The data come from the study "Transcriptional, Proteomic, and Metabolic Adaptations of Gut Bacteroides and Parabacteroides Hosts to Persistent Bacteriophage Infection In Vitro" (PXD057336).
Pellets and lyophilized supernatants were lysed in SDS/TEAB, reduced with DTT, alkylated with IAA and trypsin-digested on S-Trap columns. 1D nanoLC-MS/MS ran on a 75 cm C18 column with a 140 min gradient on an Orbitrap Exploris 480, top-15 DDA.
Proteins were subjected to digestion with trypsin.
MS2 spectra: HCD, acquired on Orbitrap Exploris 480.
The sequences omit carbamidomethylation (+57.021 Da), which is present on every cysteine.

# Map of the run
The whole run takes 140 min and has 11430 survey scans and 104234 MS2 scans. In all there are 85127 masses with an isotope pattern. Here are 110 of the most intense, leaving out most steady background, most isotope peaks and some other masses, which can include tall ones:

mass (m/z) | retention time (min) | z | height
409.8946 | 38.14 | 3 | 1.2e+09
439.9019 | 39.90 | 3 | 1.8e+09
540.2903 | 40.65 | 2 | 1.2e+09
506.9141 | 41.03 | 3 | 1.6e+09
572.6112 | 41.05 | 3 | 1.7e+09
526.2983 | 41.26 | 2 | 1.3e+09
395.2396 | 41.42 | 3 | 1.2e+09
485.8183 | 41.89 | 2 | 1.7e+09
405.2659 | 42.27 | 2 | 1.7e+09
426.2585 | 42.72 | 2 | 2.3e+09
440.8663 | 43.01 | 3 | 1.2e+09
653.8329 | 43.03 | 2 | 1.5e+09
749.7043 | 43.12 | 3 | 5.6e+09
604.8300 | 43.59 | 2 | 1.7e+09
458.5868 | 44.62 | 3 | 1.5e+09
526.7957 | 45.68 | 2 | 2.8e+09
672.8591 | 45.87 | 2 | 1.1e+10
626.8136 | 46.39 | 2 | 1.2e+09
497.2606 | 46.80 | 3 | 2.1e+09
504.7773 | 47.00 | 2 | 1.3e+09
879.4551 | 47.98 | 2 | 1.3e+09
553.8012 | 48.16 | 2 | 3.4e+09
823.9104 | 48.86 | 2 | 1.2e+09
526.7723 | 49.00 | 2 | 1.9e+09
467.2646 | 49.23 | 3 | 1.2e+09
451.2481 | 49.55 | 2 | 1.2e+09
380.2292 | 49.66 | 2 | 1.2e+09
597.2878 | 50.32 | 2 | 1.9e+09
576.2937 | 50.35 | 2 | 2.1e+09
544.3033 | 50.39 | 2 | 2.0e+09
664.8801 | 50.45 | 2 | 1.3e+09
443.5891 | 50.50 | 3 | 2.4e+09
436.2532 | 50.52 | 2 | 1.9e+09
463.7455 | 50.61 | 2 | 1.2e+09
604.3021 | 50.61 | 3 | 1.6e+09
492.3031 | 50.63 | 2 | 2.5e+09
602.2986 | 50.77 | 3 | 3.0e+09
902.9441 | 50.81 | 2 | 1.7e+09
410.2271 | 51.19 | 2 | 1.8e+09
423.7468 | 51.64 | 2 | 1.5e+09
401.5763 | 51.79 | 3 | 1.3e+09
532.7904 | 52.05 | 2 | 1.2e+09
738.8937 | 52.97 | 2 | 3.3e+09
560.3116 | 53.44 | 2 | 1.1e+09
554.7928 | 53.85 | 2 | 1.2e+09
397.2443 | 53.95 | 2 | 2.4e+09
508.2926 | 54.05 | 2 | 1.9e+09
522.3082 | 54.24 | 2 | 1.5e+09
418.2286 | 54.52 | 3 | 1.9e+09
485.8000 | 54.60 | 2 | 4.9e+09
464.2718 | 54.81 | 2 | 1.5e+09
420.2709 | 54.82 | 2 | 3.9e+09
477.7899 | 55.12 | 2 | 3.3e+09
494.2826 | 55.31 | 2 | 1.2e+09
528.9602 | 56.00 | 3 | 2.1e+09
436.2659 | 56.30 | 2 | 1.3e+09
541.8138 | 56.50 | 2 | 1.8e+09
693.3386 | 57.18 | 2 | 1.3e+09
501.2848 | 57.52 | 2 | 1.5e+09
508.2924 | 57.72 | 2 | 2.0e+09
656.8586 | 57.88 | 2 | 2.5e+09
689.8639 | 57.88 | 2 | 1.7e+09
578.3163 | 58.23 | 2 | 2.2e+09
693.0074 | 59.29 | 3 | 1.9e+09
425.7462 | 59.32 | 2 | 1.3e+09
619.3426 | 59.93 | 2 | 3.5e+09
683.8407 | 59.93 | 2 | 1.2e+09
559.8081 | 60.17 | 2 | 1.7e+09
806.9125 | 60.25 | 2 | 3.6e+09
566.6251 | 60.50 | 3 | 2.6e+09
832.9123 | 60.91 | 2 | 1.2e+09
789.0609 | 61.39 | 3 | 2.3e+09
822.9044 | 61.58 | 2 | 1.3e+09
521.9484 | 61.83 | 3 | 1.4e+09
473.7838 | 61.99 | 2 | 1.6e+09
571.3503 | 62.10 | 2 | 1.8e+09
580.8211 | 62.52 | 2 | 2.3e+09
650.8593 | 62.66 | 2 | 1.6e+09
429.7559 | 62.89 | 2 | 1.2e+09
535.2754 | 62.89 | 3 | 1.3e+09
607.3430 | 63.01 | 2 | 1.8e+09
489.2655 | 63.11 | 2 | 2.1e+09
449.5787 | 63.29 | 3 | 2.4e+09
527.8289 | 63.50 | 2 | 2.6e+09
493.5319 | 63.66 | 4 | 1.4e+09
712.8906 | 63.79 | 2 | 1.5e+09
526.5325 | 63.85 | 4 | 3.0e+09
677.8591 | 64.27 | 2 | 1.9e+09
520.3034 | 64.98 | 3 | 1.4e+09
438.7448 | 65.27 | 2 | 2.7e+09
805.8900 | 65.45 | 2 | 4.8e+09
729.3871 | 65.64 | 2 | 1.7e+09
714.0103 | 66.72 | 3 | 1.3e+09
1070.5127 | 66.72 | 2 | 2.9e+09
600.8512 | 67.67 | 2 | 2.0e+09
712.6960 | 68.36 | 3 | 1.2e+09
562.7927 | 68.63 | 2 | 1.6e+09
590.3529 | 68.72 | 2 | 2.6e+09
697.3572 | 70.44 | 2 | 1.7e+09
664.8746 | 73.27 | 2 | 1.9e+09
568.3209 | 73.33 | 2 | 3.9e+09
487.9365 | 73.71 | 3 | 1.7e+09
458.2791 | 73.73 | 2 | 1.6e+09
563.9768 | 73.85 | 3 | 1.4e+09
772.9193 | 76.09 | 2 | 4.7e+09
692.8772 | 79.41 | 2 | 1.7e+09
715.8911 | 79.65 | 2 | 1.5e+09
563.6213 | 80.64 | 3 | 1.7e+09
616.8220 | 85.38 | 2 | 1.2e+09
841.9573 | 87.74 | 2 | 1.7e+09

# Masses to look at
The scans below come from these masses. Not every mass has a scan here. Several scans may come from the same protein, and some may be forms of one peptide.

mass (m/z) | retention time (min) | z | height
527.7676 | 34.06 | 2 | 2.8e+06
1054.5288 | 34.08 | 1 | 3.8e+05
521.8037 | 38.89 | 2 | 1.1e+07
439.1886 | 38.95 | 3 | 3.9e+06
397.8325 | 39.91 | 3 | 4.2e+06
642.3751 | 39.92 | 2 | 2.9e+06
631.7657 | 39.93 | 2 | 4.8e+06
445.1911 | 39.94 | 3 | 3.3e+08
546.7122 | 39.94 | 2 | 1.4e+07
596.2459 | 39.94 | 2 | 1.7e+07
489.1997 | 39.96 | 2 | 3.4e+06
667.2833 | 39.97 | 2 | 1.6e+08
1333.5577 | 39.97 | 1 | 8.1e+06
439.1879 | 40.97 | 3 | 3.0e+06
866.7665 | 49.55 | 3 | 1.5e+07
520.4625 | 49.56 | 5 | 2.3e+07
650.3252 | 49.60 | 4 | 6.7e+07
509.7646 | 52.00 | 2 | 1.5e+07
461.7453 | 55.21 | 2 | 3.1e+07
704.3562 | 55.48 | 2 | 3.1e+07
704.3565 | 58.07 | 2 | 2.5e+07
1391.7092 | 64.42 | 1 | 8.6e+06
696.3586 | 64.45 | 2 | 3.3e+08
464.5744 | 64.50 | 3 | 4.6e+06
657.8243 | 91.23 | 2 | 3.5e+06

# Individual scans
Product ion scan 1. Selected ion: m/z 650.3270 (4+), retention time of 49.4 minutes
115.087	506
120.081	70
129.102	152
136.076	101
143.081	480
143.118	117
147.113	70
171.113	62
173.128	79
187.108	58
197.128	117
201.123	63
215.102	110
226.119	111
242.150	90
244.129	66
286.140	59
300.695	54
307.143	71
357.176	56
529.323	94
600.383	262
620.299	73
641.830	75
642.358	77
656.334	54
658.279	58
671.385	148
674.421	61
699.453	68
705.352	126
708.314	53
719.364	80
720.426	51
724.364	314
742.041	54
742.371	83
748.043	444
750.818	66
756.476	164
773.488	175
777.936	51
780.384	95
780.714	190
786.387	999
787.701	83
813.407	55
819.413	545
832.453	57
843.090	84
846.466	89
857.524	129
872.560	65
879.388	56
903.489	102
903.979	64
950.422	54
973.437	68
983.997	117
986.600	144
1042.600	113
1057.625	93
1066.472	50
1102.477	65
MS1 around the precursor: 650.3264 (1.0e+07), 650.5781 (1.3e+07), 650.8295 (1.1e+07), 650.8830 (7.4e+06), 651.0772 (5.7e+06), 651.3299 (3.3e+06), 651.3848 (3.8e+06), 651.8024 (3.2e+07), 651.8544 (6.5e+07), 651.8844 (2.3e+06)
Top candidate: AAVDAGFCDHDRQIGQTGVTVRPK
P(correct): 0.99
Explained peaks:
147.11 y1+
600.38 y5+
300.70 y5++
699.45 y6+
756.48 y7+
857.52 y8+
1042.60 y10+
720.43 y13++
777.94 y14++
846.47 y15++
903.98 y16++
984.00 y17++
656.33 y17+++
705.35 y18+++
724.36 y19+++
748.04 y20+++
786.39 y21+++
819.41 y22+++
843.09 y23+++
143.08 b2+
242.15 b3+
357.18 b4+
658.28 b12++
950.42 b18++
129.10 y1-H2O+
115.09 a2+
143.12 int. AV-CO
171.11 int. AV
173.13 int. VT-CO
187.11 int. VD-CO
201.12 int. VT
215.10 int. VD
286.14 int. AVD
120.08 imm. F
Likely interfering peptide: GSVANVVNATLKK, charge 2, m/z 650.88; its peaks: b3+ 244.13, y6+ 674.42, y7+ 773.49, y8+ 872.56, y9+ 986.60

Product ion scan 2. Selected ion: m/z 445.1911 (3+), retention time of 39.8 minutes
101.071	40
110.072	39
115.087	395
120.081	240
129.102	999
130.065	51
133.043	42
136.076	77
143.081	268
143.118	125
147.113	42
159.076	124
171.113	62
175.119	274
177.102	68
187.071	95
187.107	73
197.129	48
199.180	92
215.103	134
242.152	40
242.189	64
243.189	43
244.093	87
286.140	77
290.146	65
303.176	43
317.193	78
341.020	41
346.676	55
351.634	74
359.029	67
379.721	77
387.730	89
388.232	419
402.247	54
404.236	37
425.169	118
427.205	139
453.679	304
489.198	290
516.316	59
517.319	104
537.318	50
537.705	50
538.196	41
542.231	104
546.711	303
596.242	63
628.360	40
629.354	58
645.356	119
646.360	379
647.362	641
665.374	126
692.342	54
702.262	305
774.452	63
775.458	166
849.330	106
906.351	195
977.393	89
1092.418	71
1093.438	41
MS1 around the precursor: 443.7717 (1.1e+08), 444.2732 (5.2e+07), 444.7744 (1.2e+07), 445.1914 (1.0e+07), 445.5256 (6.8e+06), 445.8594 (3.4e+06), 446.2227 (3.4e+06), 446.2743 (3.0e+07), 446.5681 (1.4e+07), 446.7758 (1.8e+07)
Relative to scan 1, the neutral mass is about 1264.73 Da lighter. Recurring here: scan 1's b2+ and b3+. Moved by the same mass, divided by the ion's charge: that scan's y17++ to 351.63 (y5++ here).
Top candidate: AAVDAGFCDHDR
P(correct): 0.99
Explained peaks:
175.12 y1+
290.15 y2+
427.21 y3+
542.23 y4+
702.26 y5+
351.63 y5++
849.33 y6+
425.17 y6++
906.35 y7+
453.68 y7++
977.39 y8+
489.20 y8++
1092.42 y9+
546.71 y9++
596.24 y10++
143.08 b2+
242.15 b3+
537.71 y9-H2O++
538.20 y9-NH3++
115.09 a2+
143.12 int. AV-CO
159.08 int. DA-CO
171.11 int. AV
187.07 int. DA
187.11 int. VD-CO
215.10 int. VD
244.09 int. DAG
286.14 int. AVD
110.07 imm. H
120.08 imm. F
133.04 imm. C(cam)

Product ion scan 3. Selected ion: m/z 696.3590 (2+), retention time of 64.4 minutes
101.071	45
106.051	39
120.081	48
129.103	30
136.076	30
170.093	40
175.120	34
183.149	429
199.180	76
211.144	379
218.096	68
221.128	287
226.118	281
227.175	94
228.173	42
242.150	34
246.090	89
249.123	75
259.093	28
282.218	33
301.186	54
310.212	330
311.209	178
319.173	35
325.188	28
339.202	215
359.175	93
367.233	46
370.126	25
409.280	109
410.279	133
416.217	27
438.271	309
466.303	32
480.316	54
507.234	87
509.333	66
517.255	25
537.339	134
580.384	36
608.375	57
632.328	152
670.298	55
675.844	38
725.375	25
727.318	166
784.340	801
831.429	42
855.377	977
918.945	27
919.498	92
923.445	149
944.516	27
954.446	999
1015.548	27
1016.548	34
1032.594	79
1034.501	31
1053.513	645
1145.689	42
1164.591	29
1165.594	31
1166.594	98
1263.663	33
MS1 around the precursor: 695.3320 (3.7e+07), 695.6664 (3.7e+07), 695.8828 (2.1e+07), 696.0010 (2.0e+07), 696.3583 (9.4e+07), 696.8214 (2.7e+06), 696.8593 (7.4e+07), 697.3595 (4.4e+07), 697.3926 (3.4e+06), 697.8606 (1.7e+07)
Top candidate: GAPIVVAGGYGMGSR
P(correct): 0.99
Explained peaks:
175.12 y1+
319.17 y3+
507.23 y5+
670.30 y6+
727.32 y7+
784.34 y8+
855.38 y9+
954.45 y10+
1053.51 y11+
1166.59 y12+
632.33 y13++
226.12 b3+
339.20 b4+
438.27 b5+
537.34 b6+
608.38 b7+
101.07 a2+
311.21 a4+
410.28 a5+
580.38 a7+
183.15 int. PI-CO
211.14 int. PI
246.09 int. GMG
310.21 int. PIV
409.28 int. PIVV
480.32 int. PIVVA
136.08 imm. Y

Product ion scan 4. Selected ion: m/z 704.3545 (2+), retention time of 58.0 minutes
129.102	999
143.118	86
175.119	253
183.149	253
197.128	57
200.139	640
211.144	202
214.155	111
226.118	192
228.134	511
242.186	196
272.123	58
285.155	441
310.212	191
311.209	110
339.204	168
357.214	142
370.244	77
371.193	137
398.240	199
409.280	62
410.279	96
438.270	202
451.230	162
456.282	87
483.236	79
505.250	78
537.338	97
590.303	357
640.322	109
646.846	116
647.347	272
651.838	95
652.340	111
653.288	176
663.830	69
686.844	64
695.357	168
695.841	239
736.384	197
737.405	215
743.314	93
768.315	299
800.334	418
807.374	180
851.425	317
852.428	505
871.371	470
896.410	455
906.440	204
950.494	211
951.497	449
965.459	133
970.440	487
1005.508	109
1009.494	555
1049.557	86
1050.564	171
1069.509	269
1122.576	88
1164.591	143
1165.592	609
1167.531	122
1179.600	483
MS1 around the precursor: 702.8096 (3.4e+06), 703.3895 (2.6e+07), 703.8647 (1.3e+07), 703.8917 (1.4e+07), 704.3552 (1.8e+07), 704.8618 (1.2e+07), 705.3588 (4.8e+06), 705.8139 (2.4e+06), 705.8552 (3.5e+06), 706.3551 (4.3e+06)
Against scan 3, the neutral mass is about 15.99 Da heavier. Recurring here: scan 3's b3+, b4+, b5+, b6+ and y1+. Shifted by that mass: that scan's y7+ to 743.31, y8+ to 800.33, y9+ to 871.37, y10+ to 970.44, y11+ to 1069.51.
Top candidate: GAPIVVAGGYGM[Oxidation]GSR
P(correct): 0.99
Explained peaks:
175.12 y1+
743.31 y7+
800.33 y8+
871.37 y9+
970.44 y10+
1069.51 y11+
640.32 y13++
226.12 b3+
339.20 b4+
438.27 b5+
537.34 b6+
807.37 y9-CH4SO+
906.44 y10-CH4SO+
1005.51 y11-CH4SO+
1164.59 y12-H2O+
311.21 a4+
410.28 a5+
695.84 precursor-NH3++
310.21 int. PIV
409.28 int. PIVV
Likely interfering peptide: NIGIIKDSDFER, charge 2, m/z 703.87; its peaks: b2+ 228.13, b3+ 285.16, b4+ 398.24, y3+ 451.23, y5+ 653.29, y6+ 768.32, y7+ 896.41, y8+ 1009.49, y9+ 1122.58, y10+ 1179.60

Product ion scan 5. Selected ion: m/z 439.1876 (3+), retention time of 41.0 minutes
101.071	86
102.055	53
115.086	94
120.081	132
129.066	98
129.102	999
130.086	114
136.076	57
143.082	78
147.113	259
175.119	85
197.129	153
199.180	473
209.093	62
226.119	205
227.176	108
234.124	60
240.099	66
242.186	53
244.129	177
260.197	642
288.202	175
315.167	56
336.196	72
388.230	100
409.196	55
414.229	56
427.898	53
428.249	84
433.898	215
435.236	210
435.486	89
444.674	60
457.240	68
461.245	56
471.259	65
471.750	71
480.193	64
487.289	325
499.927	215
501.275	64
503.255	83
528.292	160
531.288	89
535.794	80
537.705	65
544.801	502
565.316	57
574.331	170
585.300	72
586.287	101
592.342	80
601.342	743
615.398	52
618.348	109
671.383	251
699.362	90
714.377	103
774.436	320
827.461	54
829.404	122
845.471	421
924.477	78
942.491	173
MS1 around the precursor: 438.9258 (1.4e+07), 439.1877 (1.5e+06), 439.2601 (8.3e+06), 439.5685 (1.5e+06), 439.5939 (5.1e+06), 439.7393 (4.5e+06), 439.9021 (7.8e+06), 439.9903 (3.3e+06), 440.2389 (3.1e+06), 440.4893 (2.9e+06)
Top candidate: AAVDAGFCDHD[Dehydrated]R
P(correct): 0.35
Other contenders: something unlisted (prob. 0.65)
Explained peaks:
175.12 y1+
409.20 y3+
444.67 y7++
480.19 y8++
537.71 y9++
143.08 b2+
115.09 a2+
120.08 imm. F

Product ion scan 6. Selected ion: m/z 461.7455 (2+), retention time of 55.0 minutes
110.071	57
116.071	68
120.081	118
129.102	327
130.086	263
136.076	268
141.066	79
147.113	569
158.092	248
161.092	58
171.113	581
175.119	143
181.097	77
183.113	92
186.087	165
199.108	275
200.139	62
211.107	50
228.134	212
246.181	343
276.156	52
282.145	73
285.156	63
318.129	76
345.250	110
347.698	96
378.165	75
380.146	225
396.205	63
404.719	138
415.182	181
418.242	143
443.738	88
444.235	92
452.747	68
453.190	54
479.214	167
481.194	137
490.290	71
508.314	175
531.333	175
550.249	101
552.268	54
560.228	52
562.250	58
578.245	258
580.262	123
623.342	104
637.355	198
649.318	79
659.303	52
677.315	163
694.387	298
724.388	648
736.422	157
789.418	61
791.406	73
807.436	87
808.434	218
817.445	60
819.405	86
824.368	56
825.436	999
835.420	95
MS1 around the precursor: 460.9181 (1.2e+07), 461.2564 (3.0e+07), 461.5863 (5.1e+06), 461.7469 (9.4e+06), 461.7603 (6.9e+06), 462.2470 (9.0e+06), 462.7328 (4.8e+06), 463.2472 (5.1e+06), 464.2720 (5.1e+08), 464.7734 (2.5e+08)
Top candidate: PTTDYVVK
P(correct): 0.99
Explained peaks:
147.11 y1+
246.18 y2+
345.25 y3+
508.31 y4+
623.34 y5+
724.39 y6+
825.44 y7+
199.11 b2+
415.18 b4+
578.25 b5+
677.32 b6+
129.10 y1-H2O+
130.09 y1-NH3+
181.10 b2-H2O+
282.15 b3-H2O+
659.30 b6-H2O+
171.11 a2+
550.25 a5+
649.32 a6+
452.75 precursor-H2O++
318.13 int. TTD
378.17 int. DYV
380.15 int. TDY
479.21 int. TDYV
481.19 int. TTDY
136.08 imm. Y

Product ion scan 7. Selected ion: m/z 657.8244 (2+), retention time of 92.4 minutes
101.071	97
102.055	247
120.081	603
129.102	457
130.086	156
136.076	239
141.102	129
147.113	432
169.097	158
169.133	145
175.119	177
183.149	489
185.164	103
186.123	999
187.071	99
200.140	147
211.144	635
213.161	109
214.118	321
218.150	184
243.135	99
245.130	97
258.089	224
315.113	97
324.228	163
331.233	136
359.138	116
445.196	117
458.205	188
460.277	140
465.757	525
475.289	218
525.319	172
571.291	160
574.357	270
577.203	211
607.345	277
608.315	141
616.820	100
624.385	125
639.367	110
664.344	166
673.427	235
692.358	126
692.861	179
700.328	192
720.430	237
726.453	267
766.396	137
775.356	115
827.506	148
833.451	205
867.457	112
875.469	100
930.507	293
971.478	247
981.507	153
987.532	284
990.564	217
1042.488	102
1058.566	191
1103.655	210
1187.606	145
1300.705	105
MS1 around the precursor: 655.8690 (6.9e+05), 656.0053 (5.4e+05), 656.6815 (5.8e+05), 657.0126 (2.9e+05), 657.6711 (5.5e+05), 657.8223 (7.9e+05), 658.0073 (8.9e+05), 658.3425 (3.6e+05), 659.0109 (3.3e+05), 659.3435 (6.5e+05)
Top candidate: EGFNM[Oxidation]LFELAK
P(correct): 0.99
Explained peaks:
147.11 y1+
218.15 y2+
331.23 y3+
460.28 y4+
607.35 y5+
720.43 y6+
867.46 y7+
981.51 y8+
187.07 b2+
129.10 y1-H2O+
130.09 y1-NH3+
200.14 y2-H2O+
577.20 b5-H2O+
102.06 a1+
120.08 imm. F
Likely interfering peptide: NVPCTVIEAGPCVVTQVK, charge 3, m/z 657.67; its peaks: b2+ 214.12, y4+ 475.29, y5+ 574.36, y6+ 673.43, y7+ 833.45, y8+ 930.51, y9+ 987.53, y10+ 1058.57, y11+ 1187.61

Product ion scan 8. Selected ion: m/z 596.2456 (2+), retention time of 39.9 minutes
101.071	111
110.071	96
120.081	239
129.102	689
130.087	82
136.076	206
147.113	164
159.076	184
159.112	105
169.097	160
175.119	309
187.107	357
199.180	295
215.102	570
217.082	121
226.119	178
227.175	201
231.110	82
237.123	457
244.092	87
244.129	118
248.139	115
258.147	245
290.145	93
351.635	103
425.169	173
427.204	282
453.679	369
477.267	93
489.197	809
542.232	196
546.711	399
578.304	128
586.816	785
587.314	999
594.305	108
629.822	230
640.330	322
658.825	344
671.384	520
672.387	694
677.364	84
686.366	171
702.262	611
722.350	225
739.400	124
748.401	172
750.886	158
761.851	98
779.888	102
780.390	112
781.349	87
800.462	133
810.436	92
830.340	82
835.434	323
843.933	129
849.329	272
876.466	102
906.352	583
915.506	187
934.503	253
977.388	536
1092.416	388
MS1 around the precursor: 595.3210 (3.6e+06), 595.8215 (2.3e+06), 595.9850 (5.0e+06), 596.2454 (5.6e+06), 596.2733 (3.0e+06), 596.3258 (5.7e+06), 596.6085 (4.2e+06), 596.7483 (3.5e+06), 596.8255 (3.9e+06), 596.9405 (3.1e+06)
Against scan 2, the neutral mass is about 142.07 Da lighter. The two peak together, so the shorter may have broken off the longer in the ion source. Shared peaks include that scan's y6+, y6++, y7+, y7++, y8+, y8++, y9+ and y9++.
Top candidate: VDAGFCDHDR
P(correct): 0.99
Explained peaks:
175.12 y1+
290.15 y2+
427.20 y3+
542.23 y4+
702.26 y5+
351.64 y5++
849.33 y6+
425.17 y6++
906.35 y7+
453.68 y7++
977.39 y8+
489.20 y8++
1092.42 y9+
546.71 y9++
215.10 b2+
187.11 a2+
258.15 a3+
244.09 int. DAG
110.07 imm. H
120.08 imm. F

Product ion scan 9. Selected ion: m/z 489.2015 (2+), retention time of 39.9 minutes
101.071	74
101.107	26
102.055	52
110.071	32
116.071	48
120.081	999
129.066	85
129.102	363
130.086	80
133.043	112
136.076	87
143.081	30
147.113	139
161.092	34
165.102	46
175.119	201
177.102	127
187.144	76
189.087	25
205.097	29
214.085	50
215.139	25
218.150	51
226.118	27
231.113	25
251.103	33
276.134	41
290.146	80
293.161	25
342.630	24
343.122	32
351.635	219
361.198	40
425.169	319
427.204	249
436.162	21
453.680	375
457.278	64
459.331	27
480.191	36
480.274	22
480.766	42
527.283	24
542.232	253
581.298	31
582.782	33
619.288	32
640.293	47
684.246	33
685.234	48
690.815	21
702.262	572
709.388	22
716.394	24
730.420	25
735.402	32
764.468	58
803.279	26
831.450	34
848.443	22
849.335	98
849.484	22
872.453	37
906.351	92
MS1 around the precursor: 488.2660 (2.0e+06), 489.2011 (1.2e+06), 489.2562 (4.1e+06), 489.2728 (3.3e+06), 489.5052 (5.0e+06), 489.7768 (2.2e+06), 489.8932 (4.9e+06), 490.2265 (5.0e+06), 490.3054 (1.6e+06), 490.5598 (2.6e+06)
Compared with scan 8, the neutral mass is about 214.09 Da lighter. The two peak together, so the shorter may have broken off the longer in the ion source. Recurring here: scan 8's y3+, y4+, y5+, y5++, y6+, y6++, y7+ and y7++.
Top candidate: AGFCDHDR
P(correct): 0.99
Explained peaks:
175.12 y1+
290.15 y2+
427.20 y3+
542.23 y4+
702.26 y5+
351.64 y5++
849.34 y6+
425.17 y6++
906.35 y7+
453.68 y7++
129.07 b2+
276.13 b3+
436.16 b4+
803.28 b7+
684.25 y5-H2O+
685.23 y5-NH3+
342.63 y5-H2O++
343.12 y5-NH3++
101.07 a2+
480.19 precursor-H2O++
177.10 int. GF-CO
205.10 int. GF
110.07 imm. H
120.08 imm. F
133.04 imm. C(cam)

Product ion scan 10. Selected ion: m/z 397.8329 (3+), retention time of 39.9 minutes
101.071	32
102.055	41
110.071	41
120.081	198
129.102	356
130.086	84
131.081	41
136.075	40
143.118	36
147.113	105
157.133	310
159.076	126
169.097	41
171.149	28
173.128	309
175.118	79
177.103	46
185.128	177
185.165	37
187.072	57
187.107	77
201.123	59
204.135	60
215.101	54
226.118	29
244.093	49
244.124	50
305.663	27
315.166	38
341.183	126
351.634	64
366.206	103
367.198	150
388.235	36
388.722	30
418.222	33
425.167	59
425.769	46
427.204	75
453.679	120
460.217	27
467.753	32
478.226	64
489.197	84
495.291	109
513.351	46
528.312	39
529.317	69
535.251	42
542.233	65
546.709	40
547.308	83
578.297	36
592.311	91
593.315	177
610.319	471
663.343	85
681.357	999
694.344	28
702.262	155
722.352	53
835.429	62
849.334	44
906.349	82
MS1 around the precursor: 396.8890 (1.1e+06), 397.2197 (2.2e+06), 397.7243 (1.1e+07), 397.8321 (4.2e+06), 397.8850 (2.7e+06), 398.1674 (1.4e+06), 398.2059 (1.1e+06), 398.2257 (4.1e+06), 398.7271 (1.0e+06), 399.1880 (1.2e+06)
Same neutral mass as scan 8, at another charge and at about the same time. The peaks in common include scan 8's y5+, y5++, y6+, y6++, y7+, y7++, y8++ and y9++.
Top candidate: VDAGFCDHDR
P(correct): 0.99
Explained peaks:
175.12 y1+
427.20 y3+
542.23 y4+
702.26 y5+
351.63 y5++
849.33 y6+
425.17 y6++
906.35 y7+
453.68 y7++
489.20 y8++
546.71 y9++
215.10 b2+
187.11 a2+
110.07 imm. H
120.08 imm. F

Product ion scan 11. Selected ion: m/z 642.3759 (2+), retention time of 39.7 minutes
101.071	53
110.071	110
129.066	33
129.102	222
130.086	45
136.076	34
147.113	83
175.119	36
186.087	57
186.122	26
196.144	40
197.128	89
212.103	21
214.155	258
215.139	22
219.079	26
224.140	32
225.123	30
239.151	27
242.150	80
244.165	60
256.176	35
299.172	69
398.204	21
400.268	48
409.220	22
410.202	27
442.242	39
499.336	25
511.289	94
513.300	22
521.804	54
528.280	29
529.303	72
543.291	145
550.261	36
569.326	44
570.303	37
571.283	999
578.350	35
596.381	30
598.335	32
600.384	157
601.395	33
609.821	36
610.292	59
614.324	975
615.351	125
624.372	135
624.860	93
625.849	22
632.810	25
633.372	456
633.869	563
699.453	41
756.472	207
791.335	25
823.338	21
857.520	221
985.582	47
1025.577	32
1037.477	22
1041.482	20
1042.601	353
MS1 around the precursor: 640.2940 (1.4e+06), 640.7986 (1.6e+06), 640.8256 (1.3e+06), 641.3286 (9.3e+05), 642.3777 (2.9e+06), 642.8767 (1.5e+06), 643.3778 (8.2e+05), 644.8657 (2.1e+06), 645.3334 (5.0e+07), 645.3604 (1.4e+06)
Relative to scan 1, the neutral mass is about 1314.54 Da lighter. The peaks in common include scan 1's y1+, y5+, y6+, y7+, y8+ and y10+.
Top candidate: QIGQTGVTVRPK
P(correct): 0.99
Explained peaks:
147.11 y1+
244.17 y2+
400.27 y3+
499.34 y4+
600.38 y5+
699.45 y6+
756.47 y7+
857.52 y8+
985.58 y9+
1042.60 y10+
521.80 y10++
578.35 y11++
242.15 b2+
299.17 b3+
528.28 b5+
569.33 b11++
129.10 y1-H2O+
130.09 y1-NH3+
1025.58 y10-NH3+
224.14 b2-H2O+
225.12 b2-NH3+
409.22 b4-H2O+
410.20 b4-NH3+
101.07 a1+
214.16 a2+
633.37 precursor-H2O++
633.87 precursor-NH3++
186.09 int. GQ
256.18 int. VR

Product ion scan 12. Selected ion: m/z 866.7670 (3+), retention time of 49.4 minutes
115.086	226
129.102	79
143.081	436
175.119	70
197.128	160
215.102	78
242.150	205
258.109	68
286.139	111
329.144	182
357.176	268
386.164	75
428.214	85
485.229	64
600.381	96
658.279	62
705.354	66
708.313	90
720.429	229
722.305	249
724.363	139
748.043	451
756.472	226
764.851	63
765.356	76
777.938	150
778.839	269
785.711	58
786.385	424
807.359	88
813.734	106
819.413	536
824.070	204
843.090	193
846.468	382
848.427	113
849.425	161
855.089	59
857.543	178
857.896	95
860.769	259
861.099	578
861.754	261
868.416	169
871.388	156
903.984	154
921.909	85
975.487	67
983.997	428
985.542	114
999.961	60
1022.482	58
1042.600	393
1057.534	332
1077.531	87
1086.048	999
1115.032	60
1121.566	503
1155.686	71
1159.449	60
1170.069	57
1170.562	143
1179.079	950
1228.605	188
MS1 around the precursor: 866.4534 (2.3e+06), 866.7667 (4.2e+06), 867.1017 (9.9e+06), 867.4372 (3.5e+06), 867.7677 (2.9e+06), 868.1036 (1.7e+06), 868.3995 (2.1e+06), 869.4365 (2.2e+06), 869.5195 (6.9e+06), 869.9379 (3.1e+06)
The same neutral mass as scan 1, at another charge and at about the same time. The peaks in common include scan 1's y13++, y14++, y15++, y16++, y17++, y21+++, y22+++ and y23+++.
Top candidate: AAVDAGFCDHDRQIGQTGVTVRPK
P(correct): 0.99
Explained peaks:
600.38 y5+
756.47 y7+
1042.60 y10+
1155.69 y11+
720.43 y13++
777.94 y14++
846.47 y15++
903.98 y16++
984.00 y17++
1057.53 y18++
1086.05 y19++
1121.57 y20++
1179.08 y21++
786.39 y21+++
1228.61 y22++
819.41 y22+++
843.09 y23+++
143.08 b2+
242.15 b3+
357.18 b4+
428.21 b5+
485.23 b6+
1159.45 b11+
658.28 b12++
722.31 b13++
778.84 b14++
807.36 b15++
871.39 b16++
921.91 b17++
999.96 b19++
129.10 y1-H2O+
975.49 y17-NH3++
1077.53 y19-NH3++
1170.07 y21-H2O++
1170.56 y21-NH3++
115.09 a2+
860.77 precursor-H2O+++
861.10 precursor-NH3+++
215.10 int. VD
286.14 int. AVD

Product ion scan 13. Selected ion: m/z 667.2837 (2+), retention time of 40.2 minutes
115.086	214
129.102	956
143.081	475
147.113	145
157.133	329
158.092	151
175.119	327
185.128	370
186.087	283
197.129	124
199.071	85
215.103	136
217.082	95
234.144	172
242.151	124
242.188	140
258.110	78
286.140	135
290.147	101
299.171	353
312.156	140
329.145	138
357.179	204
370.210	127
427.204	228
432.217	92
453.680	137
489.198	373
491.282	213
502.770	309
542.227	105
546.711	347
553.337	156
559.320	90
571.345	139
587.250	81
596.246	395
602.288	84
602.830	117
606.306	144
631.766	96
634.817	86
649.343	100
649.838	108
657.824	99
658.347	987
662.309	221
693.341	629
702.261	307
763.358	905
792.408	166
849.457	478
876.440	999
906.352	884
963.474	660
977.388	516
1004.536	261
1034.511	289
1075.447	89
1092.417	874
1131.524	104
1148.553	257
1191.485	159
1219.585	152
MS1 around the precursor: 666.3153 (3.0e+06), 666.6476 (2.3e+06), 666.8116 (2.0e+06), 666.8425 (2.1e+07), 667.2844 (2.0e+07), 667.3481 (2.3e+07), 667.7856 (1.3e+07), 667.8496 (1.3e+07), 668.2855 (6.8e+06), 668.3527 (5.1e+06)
Same neutral mass as scan 2, in a different charge state and at about the same time. Shared peaks include that scan's y5+, y7+, y7++, y8+, y8++, y9+, y9++ and y10++.
Top candidate: AAVDAGFCDHDR
P(correct): 0.99
Explained peaks:
175.12 y1+
290.15 y2+
427.20 y3+
542.23 y4+
702.26 y5+
906.35 y7+
453.68 y7++
977.39 y8+
489.20 y8++
1092.42 y9+
546.71 y9++
1191.49 y10+
596.25 y10++
631.77 y11++
143.08 b2+
242.15 b3+
357.18 b4+
158.09 y1-NH3+
115.09 a2+
286.14 int. AVD
Likely interfering peptide: ESLKLTTEQER, charge 2, m/z 667.35; its peaks: b2+ 217.08, y3+ 432.22, b5+ 571.35, y5+ 662.31, y6+ 763.36, y7+ 876.44, y8+ 1004.54

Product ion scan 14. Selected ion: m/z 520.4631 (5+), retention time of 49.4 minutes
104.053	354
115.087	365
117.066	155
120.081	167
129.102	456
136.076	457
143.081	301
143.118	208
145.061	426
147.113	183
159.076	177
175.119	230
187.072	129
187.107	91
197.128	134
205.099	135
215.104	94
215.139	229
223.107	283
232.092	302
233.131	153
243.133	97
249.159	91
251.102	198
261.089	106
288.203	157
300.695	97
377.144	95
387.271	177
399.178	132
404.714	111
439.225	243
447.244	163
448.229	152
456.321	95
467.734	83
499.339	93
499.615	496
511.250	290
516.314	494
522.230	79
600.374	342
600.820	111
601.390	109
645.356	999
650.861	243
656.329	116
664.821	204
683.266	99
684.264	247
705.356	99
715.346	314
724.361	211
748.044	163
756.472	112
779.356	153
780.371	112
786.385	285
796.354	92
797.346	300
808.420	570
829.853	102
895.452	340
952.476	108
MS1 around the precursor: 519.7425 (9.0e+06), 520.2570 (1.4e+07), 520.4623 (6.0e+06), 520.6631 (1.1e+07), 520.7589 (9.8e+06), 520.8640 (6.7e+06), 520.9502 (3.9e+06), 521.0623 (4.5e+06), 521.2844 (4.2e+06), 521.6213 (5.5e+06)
The same neutral mass as scan 12, at another charge and at about the same time. Recurring here: scan 12's b2+, y7+ and y21+++.
Top candidate: AAVDAGFCDHDRQIGQTGVTVRPK
P(correct): 0.90
Explained peaks:
147.11 y1+
499.34 y4+
300.70 y5++
756.47 y7+
656.33 y17+++
705.36 y18+++
724.36 y19+++
748.04 y20+++
786.39 y21+++
143.08 b2+
129.10 y1-H2O+
115.09 a2+
120.08 imm. F
Likely interfering peptide: SGSYEEVLR, charge 2, m/z 520.26; its peaks: b2+ 145.06, y1+ 175.12, b3+ 232.09, y2+ 288.20, y3+ 387.27, y4+ 516.31, y5+ 645.36, y6+ 808.42, y7+ 895.45, y8+ 952.48

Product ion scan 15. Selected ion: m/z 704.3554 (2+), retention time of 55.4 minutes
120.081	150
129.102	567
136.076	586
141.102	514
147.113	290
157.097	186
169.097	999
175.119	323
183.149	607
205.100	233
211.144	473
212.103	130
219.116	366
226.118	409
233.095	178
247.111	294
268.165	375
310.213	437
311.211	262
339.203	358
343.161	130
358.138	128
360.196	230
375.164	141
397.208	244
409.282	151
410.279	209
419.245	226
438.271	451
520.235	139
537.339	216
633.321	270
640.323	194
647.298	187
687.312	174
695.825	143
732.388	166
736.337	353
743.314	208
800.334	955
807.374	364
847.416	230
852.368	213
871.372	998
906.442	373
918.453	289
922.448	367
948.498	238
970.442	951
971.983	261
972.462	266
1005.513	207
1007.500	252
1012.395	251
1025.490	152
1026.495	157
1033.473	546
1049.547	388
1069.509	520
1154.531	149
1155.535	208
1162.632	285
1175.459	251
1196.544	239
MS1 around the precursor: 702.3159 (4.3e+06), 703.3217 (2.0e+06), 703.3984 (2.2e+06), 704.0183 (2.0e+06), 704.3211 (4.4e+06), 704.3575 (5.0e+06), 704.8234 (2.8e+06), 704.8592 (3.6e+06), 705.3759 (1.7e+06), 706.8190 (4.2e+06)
Same precursor as scan 4, but 3 min earlier. Shared peaks include scan 4's b6+, y1+, y7+, y8+, y9+, y10+, y11+ and y13++.
Top candidate: GAPIVVAGGYGM[Oxidation]GSR
P(correct): 0.99
Explained peaks:
175.12 y1+
743.31 y7+
800.33 y8+
871.37 y9+
970.44 y10+
1069.51 y11+
640.32 y13++
226.12 b3+
339.20 b4+
438.27 b5+
537.34 b6+
736.34 y8-CH4SO+
807.37 y9-CH4SO+
906.44 y10-CH4SO+
1005.51 y11-CH4SO+
410.28 a5+
310.21 int. PIV
409.28 int. PIVV
136.08 imm. Y

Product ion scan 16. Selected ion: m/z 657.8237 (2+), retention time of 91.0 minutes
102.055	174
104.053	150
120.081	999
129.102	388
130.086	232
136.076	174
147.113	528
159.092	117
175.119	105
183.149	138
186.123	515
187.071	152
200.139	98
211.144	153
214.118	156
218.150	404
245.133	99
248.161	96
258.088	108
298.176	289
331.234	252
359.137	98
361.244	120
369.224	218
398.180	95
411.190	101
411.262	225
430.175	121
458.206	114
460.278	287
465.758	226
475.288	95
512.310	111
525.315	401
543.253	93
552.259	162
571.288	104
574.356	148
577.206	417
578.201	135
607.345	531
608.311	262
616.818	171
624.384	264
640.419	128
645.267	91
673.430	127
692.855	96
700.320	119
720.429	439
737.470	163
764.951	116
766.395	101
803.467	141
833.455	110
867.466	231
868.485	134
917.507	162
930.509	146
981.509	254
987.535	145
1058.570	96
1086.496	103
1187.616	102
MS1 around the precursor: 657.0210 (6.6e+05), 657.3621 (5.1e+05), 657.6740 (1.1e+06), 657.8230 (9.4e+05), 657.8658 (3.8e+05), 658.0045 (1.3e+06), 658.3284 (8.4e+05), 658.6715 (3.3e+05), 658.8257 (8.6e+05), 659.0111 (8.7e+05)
Same precursor as scan 7. Recurring here: scan 7's y1+, y2+, y3+, y4+, y5+, y6+, y7+ and y8+.
Top candidate: EGFNM[Oxidation]LFELAK
P(correct): 0.99
Explained peaks:
147.11 y1+
218.15 y2+
331.23 y3+
460.28 y4+
607.35 y5+
720.43 y6+
867.47 y7+
981.51 y8+
187.07 b2+
129.10 y1-H2O+
130.09 y1-NH3+
200.14 y2-H2O+
803.47 y7-CH4SO+
917.51 y8-CH4SO+
430.18 b4-H2O+
577.21 b5-H2O+
102.06 a1+
104.05 imm. M
120.08 imm. F
Likely interfering peptide: NVPCTVIEAGPCVVTQVK, charge 3, m/z 657.68; its peaks: b2+ 214.12, y4+ 475.29, y5+ 574.36, y7+ 833.46, y8+ 930.51, y9+ 987.54, y10+ 1058.57, y11+ 1187.62

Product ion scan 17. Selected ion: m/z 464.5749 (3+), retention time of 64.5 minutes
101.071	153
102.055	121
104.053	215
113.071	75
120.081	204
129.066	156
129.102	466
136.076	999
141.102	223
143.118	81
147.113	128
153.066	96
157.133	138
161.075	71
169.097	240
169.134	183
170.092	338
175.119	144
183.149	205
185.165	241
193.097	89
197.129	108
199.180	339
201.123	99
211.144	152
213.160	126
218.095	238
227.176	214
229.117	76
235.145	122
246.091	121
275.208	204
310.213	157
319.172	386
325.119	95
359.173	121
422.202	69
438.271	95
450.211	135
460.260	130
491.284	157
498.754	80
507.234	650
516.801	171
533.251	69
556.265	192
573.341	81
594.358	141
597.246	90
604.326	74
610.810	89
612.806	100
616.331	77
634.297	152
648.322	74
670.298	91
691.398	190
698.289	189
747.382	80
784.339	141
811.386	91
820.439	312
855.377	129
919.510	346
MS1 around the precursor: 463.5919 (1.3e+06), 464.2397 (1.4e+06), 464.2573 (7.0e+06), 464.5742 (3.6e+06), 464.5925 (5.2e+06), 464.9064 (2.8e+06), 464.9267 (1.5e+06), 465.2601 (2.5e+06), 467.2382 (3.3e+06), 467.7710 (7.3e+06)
Same neutral mass as scan 3, at another charge and at about the same time. The peaks in common include that scan's b5+, y1+, y3+, y5+, y6+, y8+ and y9+.
Top candidate: GAPIVVAGGYGMGSR
P(correct): 0.99
Explained peaks:
175.12 y1+
319.17 y3+
450.21 y4+
507.23 y5+
670.30 y6+
784.34 y8+
855.38 y9+
129.07 b2+
438.27 b5+
101.07 a2+
310.21 int. PIV
104.05 imm. M
136.08 imm. Y
Likely interfering peptide: NMLIVESLTDKK, charge 3, m/z 464.26; its peaks: y1+ 147.11, b2+ 246.09, y2+ 275.21, b3+ 359.17, y4+ 491.28, y6+ 691.40, y7+ 820.44, y8+ 919.51

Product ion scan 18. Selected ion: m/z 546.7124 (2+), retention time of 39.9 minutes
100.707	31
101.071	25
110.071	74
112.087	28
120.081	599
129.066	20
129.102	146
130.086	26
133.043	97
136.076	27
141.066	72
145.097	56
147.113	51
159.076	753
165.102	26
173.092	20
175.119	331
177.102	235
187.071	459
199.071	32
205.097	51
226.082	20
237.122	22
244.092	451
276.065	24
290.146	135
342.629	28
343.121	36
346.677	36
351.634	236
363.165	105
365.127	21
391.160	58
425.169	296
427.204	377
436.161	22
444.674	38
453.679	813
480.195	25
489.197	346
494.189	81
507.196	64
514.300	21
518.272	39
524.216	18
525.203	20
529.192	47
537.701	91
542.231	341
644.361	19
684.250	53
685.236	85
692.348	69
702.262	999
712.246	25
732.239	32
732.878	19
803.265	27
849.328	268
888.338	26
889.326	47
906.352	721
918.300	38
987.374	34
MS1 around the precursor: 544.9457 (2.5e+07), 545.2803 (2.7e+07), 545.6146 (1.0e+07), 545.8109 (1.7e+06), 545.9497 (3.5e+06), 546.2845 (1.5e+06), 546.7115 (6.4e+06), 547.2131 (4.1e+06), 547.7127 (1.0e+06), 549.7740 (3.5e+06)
Relative to scan 8, the neutral mass is about 99.07 Da lighter. The two peak together, so the shorter may have broken off the longer in the ion source. Recurring here: that scan's y4+, y5+, y5++, y6+, y6++, y7+, y7++ and y8++.
Top candidate: DAGFCDHDR
P(correct): 0.99
Explained peaks:
175.12 y1+
290.15 y2+
427.20 y3+
542.23 y4+
702.26 y5+
351.63 y5++
849.33 y6+
425.17 y6++
906.35 y7+
453.68 y7++
489.20 y8++
187.07 b2+
244.09 b3+
391.16 b4+
918.30 b8+
524.22 y4-H2O+
525.20 y4-NH3+
684.25 y5-H2O+
685.24 y5-NH3+
342.63 y5-H2O++
343.12 y5-NH3++
888.34 y7-H2O+
889.33 y7-NH3+
444.67 y7-H2O++
480.20 y8-H2O++
226.08 b3-H2O+
159.08 a2+
363.17 a4+
537.70 precursor-H2O++
101.07 int. AG-CO
129.07 int. AG
177.10 int. GF-CO
205.10 int. GF
276.07 int. CD
365.13 int. GFC
110.07 imm. H
112.09 imm. R-NH3
120.08 imm. F
133.04 imm. C(cam)

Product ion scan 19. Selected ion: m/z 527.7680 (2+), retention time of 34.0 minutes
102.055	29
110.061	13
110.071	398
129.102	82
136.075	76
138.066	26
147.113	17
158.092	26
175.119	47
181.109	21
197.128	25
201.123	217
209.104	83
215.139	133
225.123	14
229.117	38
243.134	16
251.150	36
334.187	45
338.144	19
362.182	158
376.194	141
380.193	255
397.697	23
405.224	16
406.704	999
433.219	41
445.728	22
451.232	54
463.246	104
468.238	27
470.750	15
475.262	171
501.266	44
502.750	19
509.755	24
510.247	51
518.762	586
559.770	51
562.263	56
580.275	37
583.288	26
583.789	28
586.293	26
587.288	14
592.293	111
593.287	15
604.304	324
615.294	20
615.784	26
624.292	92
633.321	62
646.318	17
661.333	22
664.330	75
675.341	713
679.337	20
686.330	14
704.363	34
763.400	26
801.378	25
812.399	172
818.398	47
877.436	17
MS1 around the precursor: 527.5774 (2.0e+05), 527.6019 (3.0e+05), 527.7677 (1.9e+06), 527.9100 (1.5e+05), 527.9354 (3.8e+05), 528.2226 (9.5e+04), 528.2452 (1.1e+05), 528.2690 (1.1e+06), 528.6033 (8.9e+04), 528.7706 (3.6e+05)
Top candidate: ELHAEVGGSR
P(correct): 0.99
Explained peaks:
175.12 y1+
376.19 y4+
475.26 y5+
604.30 y6+
675.34 y7+
812.40 y8+
406.70 y8++
463.25 y9++
243.13 b2+
380.19 b3+
451.23 b4+
580.28 b5+
679.34 b6+
158.09 y1-NH3+
586.29 y6-H2O+
397.70 y8-H2O++
225.12 b2-H2O+
362.18 b3-H2O+
433.22 b4-H2O+
562.26 b5-H2O+
661.33 b6-H2O+
102.06 a1+
215.14 a2+
518.76 precursor-H2O++
181.11 int. HA-CO
201.12 int. EV-CO
209.10 int. HA
229.12 int. EV
251.15 int. LH
338.14 int. HAE
110.07 imm. H
Likely interfering peptide: KGDTVYVNAGEDKGK, charge 3, m/z 527.60; its peaks: y1+ 147.11, b5+ 501.27, y6+ 633.32, b6+ 664.33, b7+ 763.40, y8+ 818.40, b8+ 877.44

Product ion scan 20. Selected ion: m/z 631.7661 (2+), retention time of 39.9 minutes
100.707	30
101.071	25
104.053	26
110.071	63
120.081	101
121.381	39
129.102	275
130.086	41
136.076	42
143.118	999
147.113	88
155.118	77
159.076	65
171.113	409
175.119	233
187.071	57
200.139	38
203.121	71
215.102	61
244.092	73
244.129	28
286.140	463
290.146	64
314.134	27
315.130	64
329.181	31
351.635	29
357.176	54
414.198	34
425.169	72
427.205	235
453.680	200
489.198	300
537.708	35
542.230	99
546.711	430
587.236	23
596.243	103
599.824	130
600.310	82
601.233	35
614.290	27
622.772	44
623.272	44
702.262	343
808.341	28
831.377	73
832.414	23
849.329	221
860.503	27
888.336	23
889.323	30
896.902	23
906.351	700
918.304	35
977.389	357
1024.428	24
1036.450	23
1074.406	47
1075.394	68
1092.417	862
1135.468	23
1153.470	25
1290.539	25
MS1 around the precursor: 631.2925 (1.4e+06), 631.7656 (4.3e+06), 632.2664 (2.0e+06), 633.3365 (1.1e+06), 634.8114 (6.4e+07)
Relative to scan 2, the neutral mass is about 71.03 Da lighter. The two peak together, so the shorter may have broken off the longer in the ion source. Shared peaks include scan 2's y6++, y7+, y7++, y8+, y8++, y9+, y9++ and y10++. Moved by the same mass: scan 2's b3+ to 171.11 (b2+ here).
Top candidate: AVDAGFCDHDR
P(correct): 0.99
Explained peaks:
175.12 y1+
290.15 y2+
427.21 y3+
542.23 y4+
702.26 y5+
351.64 y5++
849.33 y6+
425.17 y6++
906.35 y7+
453.68 y7++
977.39 y8+
489.20 y8++
1092.42 y9+
546.71 y9++
596.24 y10++
171.11 b2+
286.14 b3+
357.18 b4+
414.20 b5+
888.34 y7-H2O+
889.32 y7-NH3+
1074.41 y9-H2O+
1075.39 y9-NH3+
537.71 y9-H2O++
587.24 y10-H2O++
143.12 a2+
329.18 a4+
159.08 int. DA-CO
187.07 int. DA
215.10 int. VD
244.09 int. DAG
110.07 imm. H
120.08 imm. F

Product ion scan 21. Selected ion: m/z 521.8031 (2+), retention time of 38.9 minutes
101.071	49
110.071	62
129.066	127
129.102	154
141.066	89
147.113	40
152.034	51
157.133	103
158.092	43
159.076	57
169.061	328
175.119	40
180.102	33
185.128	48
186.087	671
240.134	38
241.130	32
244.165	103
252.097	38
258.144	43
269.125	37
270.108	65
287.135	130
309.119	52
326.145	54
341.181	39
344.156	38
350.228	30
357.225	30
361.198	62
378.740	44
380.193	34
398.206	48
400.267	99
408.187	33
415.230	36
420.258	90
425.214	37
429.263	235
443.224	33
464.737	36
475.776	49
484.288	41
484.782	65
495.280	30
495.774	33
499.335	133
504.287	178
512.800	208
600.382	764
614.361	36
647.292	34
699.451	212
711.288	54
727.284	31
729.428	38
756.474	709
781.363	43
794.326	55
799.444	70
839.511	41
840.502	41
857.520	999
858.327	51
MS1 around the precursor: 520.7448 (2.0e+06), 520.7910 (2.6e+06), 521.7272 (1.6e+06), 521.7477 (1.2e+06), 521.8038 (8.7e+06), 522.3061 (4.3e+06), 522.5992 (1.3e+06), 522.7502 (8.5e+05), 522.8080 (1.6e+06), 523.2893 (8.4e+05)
Against scan 11, the neutral mass is about 241.15 Da lighter. Shared peaks include that scan's y1+, y2+, y3+, y4+, y5+, y6+, y7+ and y8+. Moved by the same mass: that scan's b5+ to 287.14 (b3+ here).
Top candidate: GQTGVTVRPK
P(correct): 0.99
Explained peaks:
147.11 y1+
244.17 y2+
400.27 y3+
499.34 y4+
600.38 y5+
699.45 y6+
350.23 y6++
756.47 y7+
378.74 y7++
857.52 y8+
429.26 y8++
186.09 b2+
287.14 b3+
344.16 b4+
443.22 b5+
799.44 b8+
129.10 y1-H2O+
839.51 y8-H2O+
420.26 y8-H2O++
484.29 y9-H2O++
484.78 y9-NH3++
169.06 b2-NH3+
269.13 b3-H2O+
270.11 b3-NH3+
326.15 b4-H2O+
425.21 b5-H2O+
158.09 a2+
415.23 a5+
512.80 precursor-H2O++
141.07 int. TG-H2O
159.08 int. TG
240.13 int. TGV-H2O
258.14 int. TGV
357.23 int. TVR
101.07 imm. Q

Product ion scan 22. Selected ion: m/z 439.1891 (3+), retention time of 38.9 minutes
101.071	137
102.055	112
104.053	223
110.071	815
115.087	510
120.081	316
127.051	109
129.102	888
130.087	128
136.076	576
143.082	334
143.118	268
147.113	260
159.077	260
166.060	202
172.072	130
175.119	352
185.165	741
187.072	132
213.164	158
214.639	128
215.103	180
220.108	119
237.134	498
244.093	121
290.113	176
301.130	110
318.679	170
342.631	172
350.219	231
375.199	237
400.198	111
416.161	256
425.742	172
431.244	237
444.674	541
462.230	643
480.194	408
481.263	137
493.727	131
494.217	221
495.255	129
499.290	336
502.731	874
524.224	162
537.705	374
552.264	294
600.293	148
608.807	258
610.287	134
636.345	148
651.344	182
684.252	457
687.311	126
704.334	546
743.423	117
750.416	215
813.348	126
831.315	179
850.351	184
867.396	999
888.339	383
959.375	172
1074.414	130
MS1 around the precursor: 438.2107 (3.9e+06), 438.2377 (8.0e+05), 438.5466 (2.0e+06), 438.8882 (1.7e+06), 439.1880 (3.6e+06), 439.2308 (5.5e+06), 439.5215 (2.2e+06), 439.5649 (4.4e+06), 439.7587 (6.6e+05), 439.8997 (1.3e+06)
Top candidate: AAVDAGFCD[Dehydrated]HDR
P(correct): 0.45
Other contenders: AAVDAGFCDHD[Dehydrated]R (prob. 0.45)
Same sequence; the site is what is uncertain.
Explained peaks for the leading candidate:
175.12 y1+
524.22 y4+
684.25 y5+
342.63 y5++
831.32 y6+
416.16 y6++
888.34 y7+
444.67 y7++
959.38 y8+
480.19 y8++
1074.41 y9+
537.71 y9++
143.08 b2+
115.09 a2+
244.09 int. DAG
110.07 imm. H
120.08 imm. F

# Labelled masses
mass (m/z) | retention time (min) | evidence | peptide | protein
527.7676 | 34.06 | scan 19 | ELHAEVGGSR | acrA
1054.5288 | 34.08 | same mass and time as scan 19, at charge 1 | ELHAEVGGSR | acrA
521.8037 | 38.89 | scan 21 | GQTGVTVRPK | acrA
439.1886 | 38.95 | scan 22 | AAVDAGFCD[Dehydrated]HDR (site uncertain) | acrA
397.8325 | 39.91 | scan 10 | VDAGFCDHDR | acrA
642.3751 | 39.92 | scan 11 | QIGQTGVTVRPK | acrA
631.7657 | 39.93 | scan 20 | AVDAGFCDHDR | acrA
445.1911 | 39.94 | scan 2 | AAVDAGFCDHDR | acrA
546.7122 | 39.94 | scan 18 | DAGFCDHDR | acrA
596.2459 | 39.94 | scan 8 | VDAGFCDHDR | acrA
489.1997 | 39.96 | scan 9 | AGFCDHDR | acrA
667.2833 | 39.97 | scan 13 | AAVDAGFCDHDR | acrA
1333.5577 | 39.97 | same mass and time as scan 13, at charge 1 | AAVDAGFCDHDR | acrA
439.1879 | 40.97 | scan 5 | AAVDAGFCDHD[Dehydrated]R (only a guess) | acrA, if the peptide is right
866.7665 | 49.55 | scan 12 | AAVDAGFCDHDRQIGQTGVTVRPK | acrA
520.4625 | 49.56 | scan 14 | AAVDAGFCDHDRQIGQTGVTVRPK | acrA
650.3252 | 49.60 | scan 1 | AAVDAGFCDHDRQIGQTGVTVRPK | acrA
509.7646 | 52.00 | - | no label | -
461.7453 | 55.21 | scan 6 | PTTDYVVK | acrA
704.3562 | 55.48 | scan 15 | GAPIVVAGGYGM[Oxidation]GSR | acrA
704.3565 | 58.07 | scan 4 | GAPIVVAGGYGM[Oxidation]GSR | acrA
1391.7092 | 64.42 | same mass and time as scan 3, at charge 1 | GAPIVVAGGYGMGSR | acrA
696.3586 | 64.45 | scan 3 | GAPIVVAGGYGMGSR | acrA
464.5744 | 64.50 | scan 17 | GAPIVVAGGYGMGSR | acrA
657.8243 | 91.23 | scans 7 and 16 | EGFNM[Oxidation]LFELAK | acrA

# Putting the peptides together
- Scans 1, 2, 3, 4, 6, 7, 8, 9, 10, 11, 12, 13, 14, 15, 16, 17, 18, 19, 20, 21 and 22: 12 peptides of Acryloyl-CoA reductase electron transfer subunit beta (acrA, A0A6N2VKM1, Bacteroides intestinalis). These scans cover residues 196-203 and 218-277 of its 339 residues. Scan 5 may belong here too.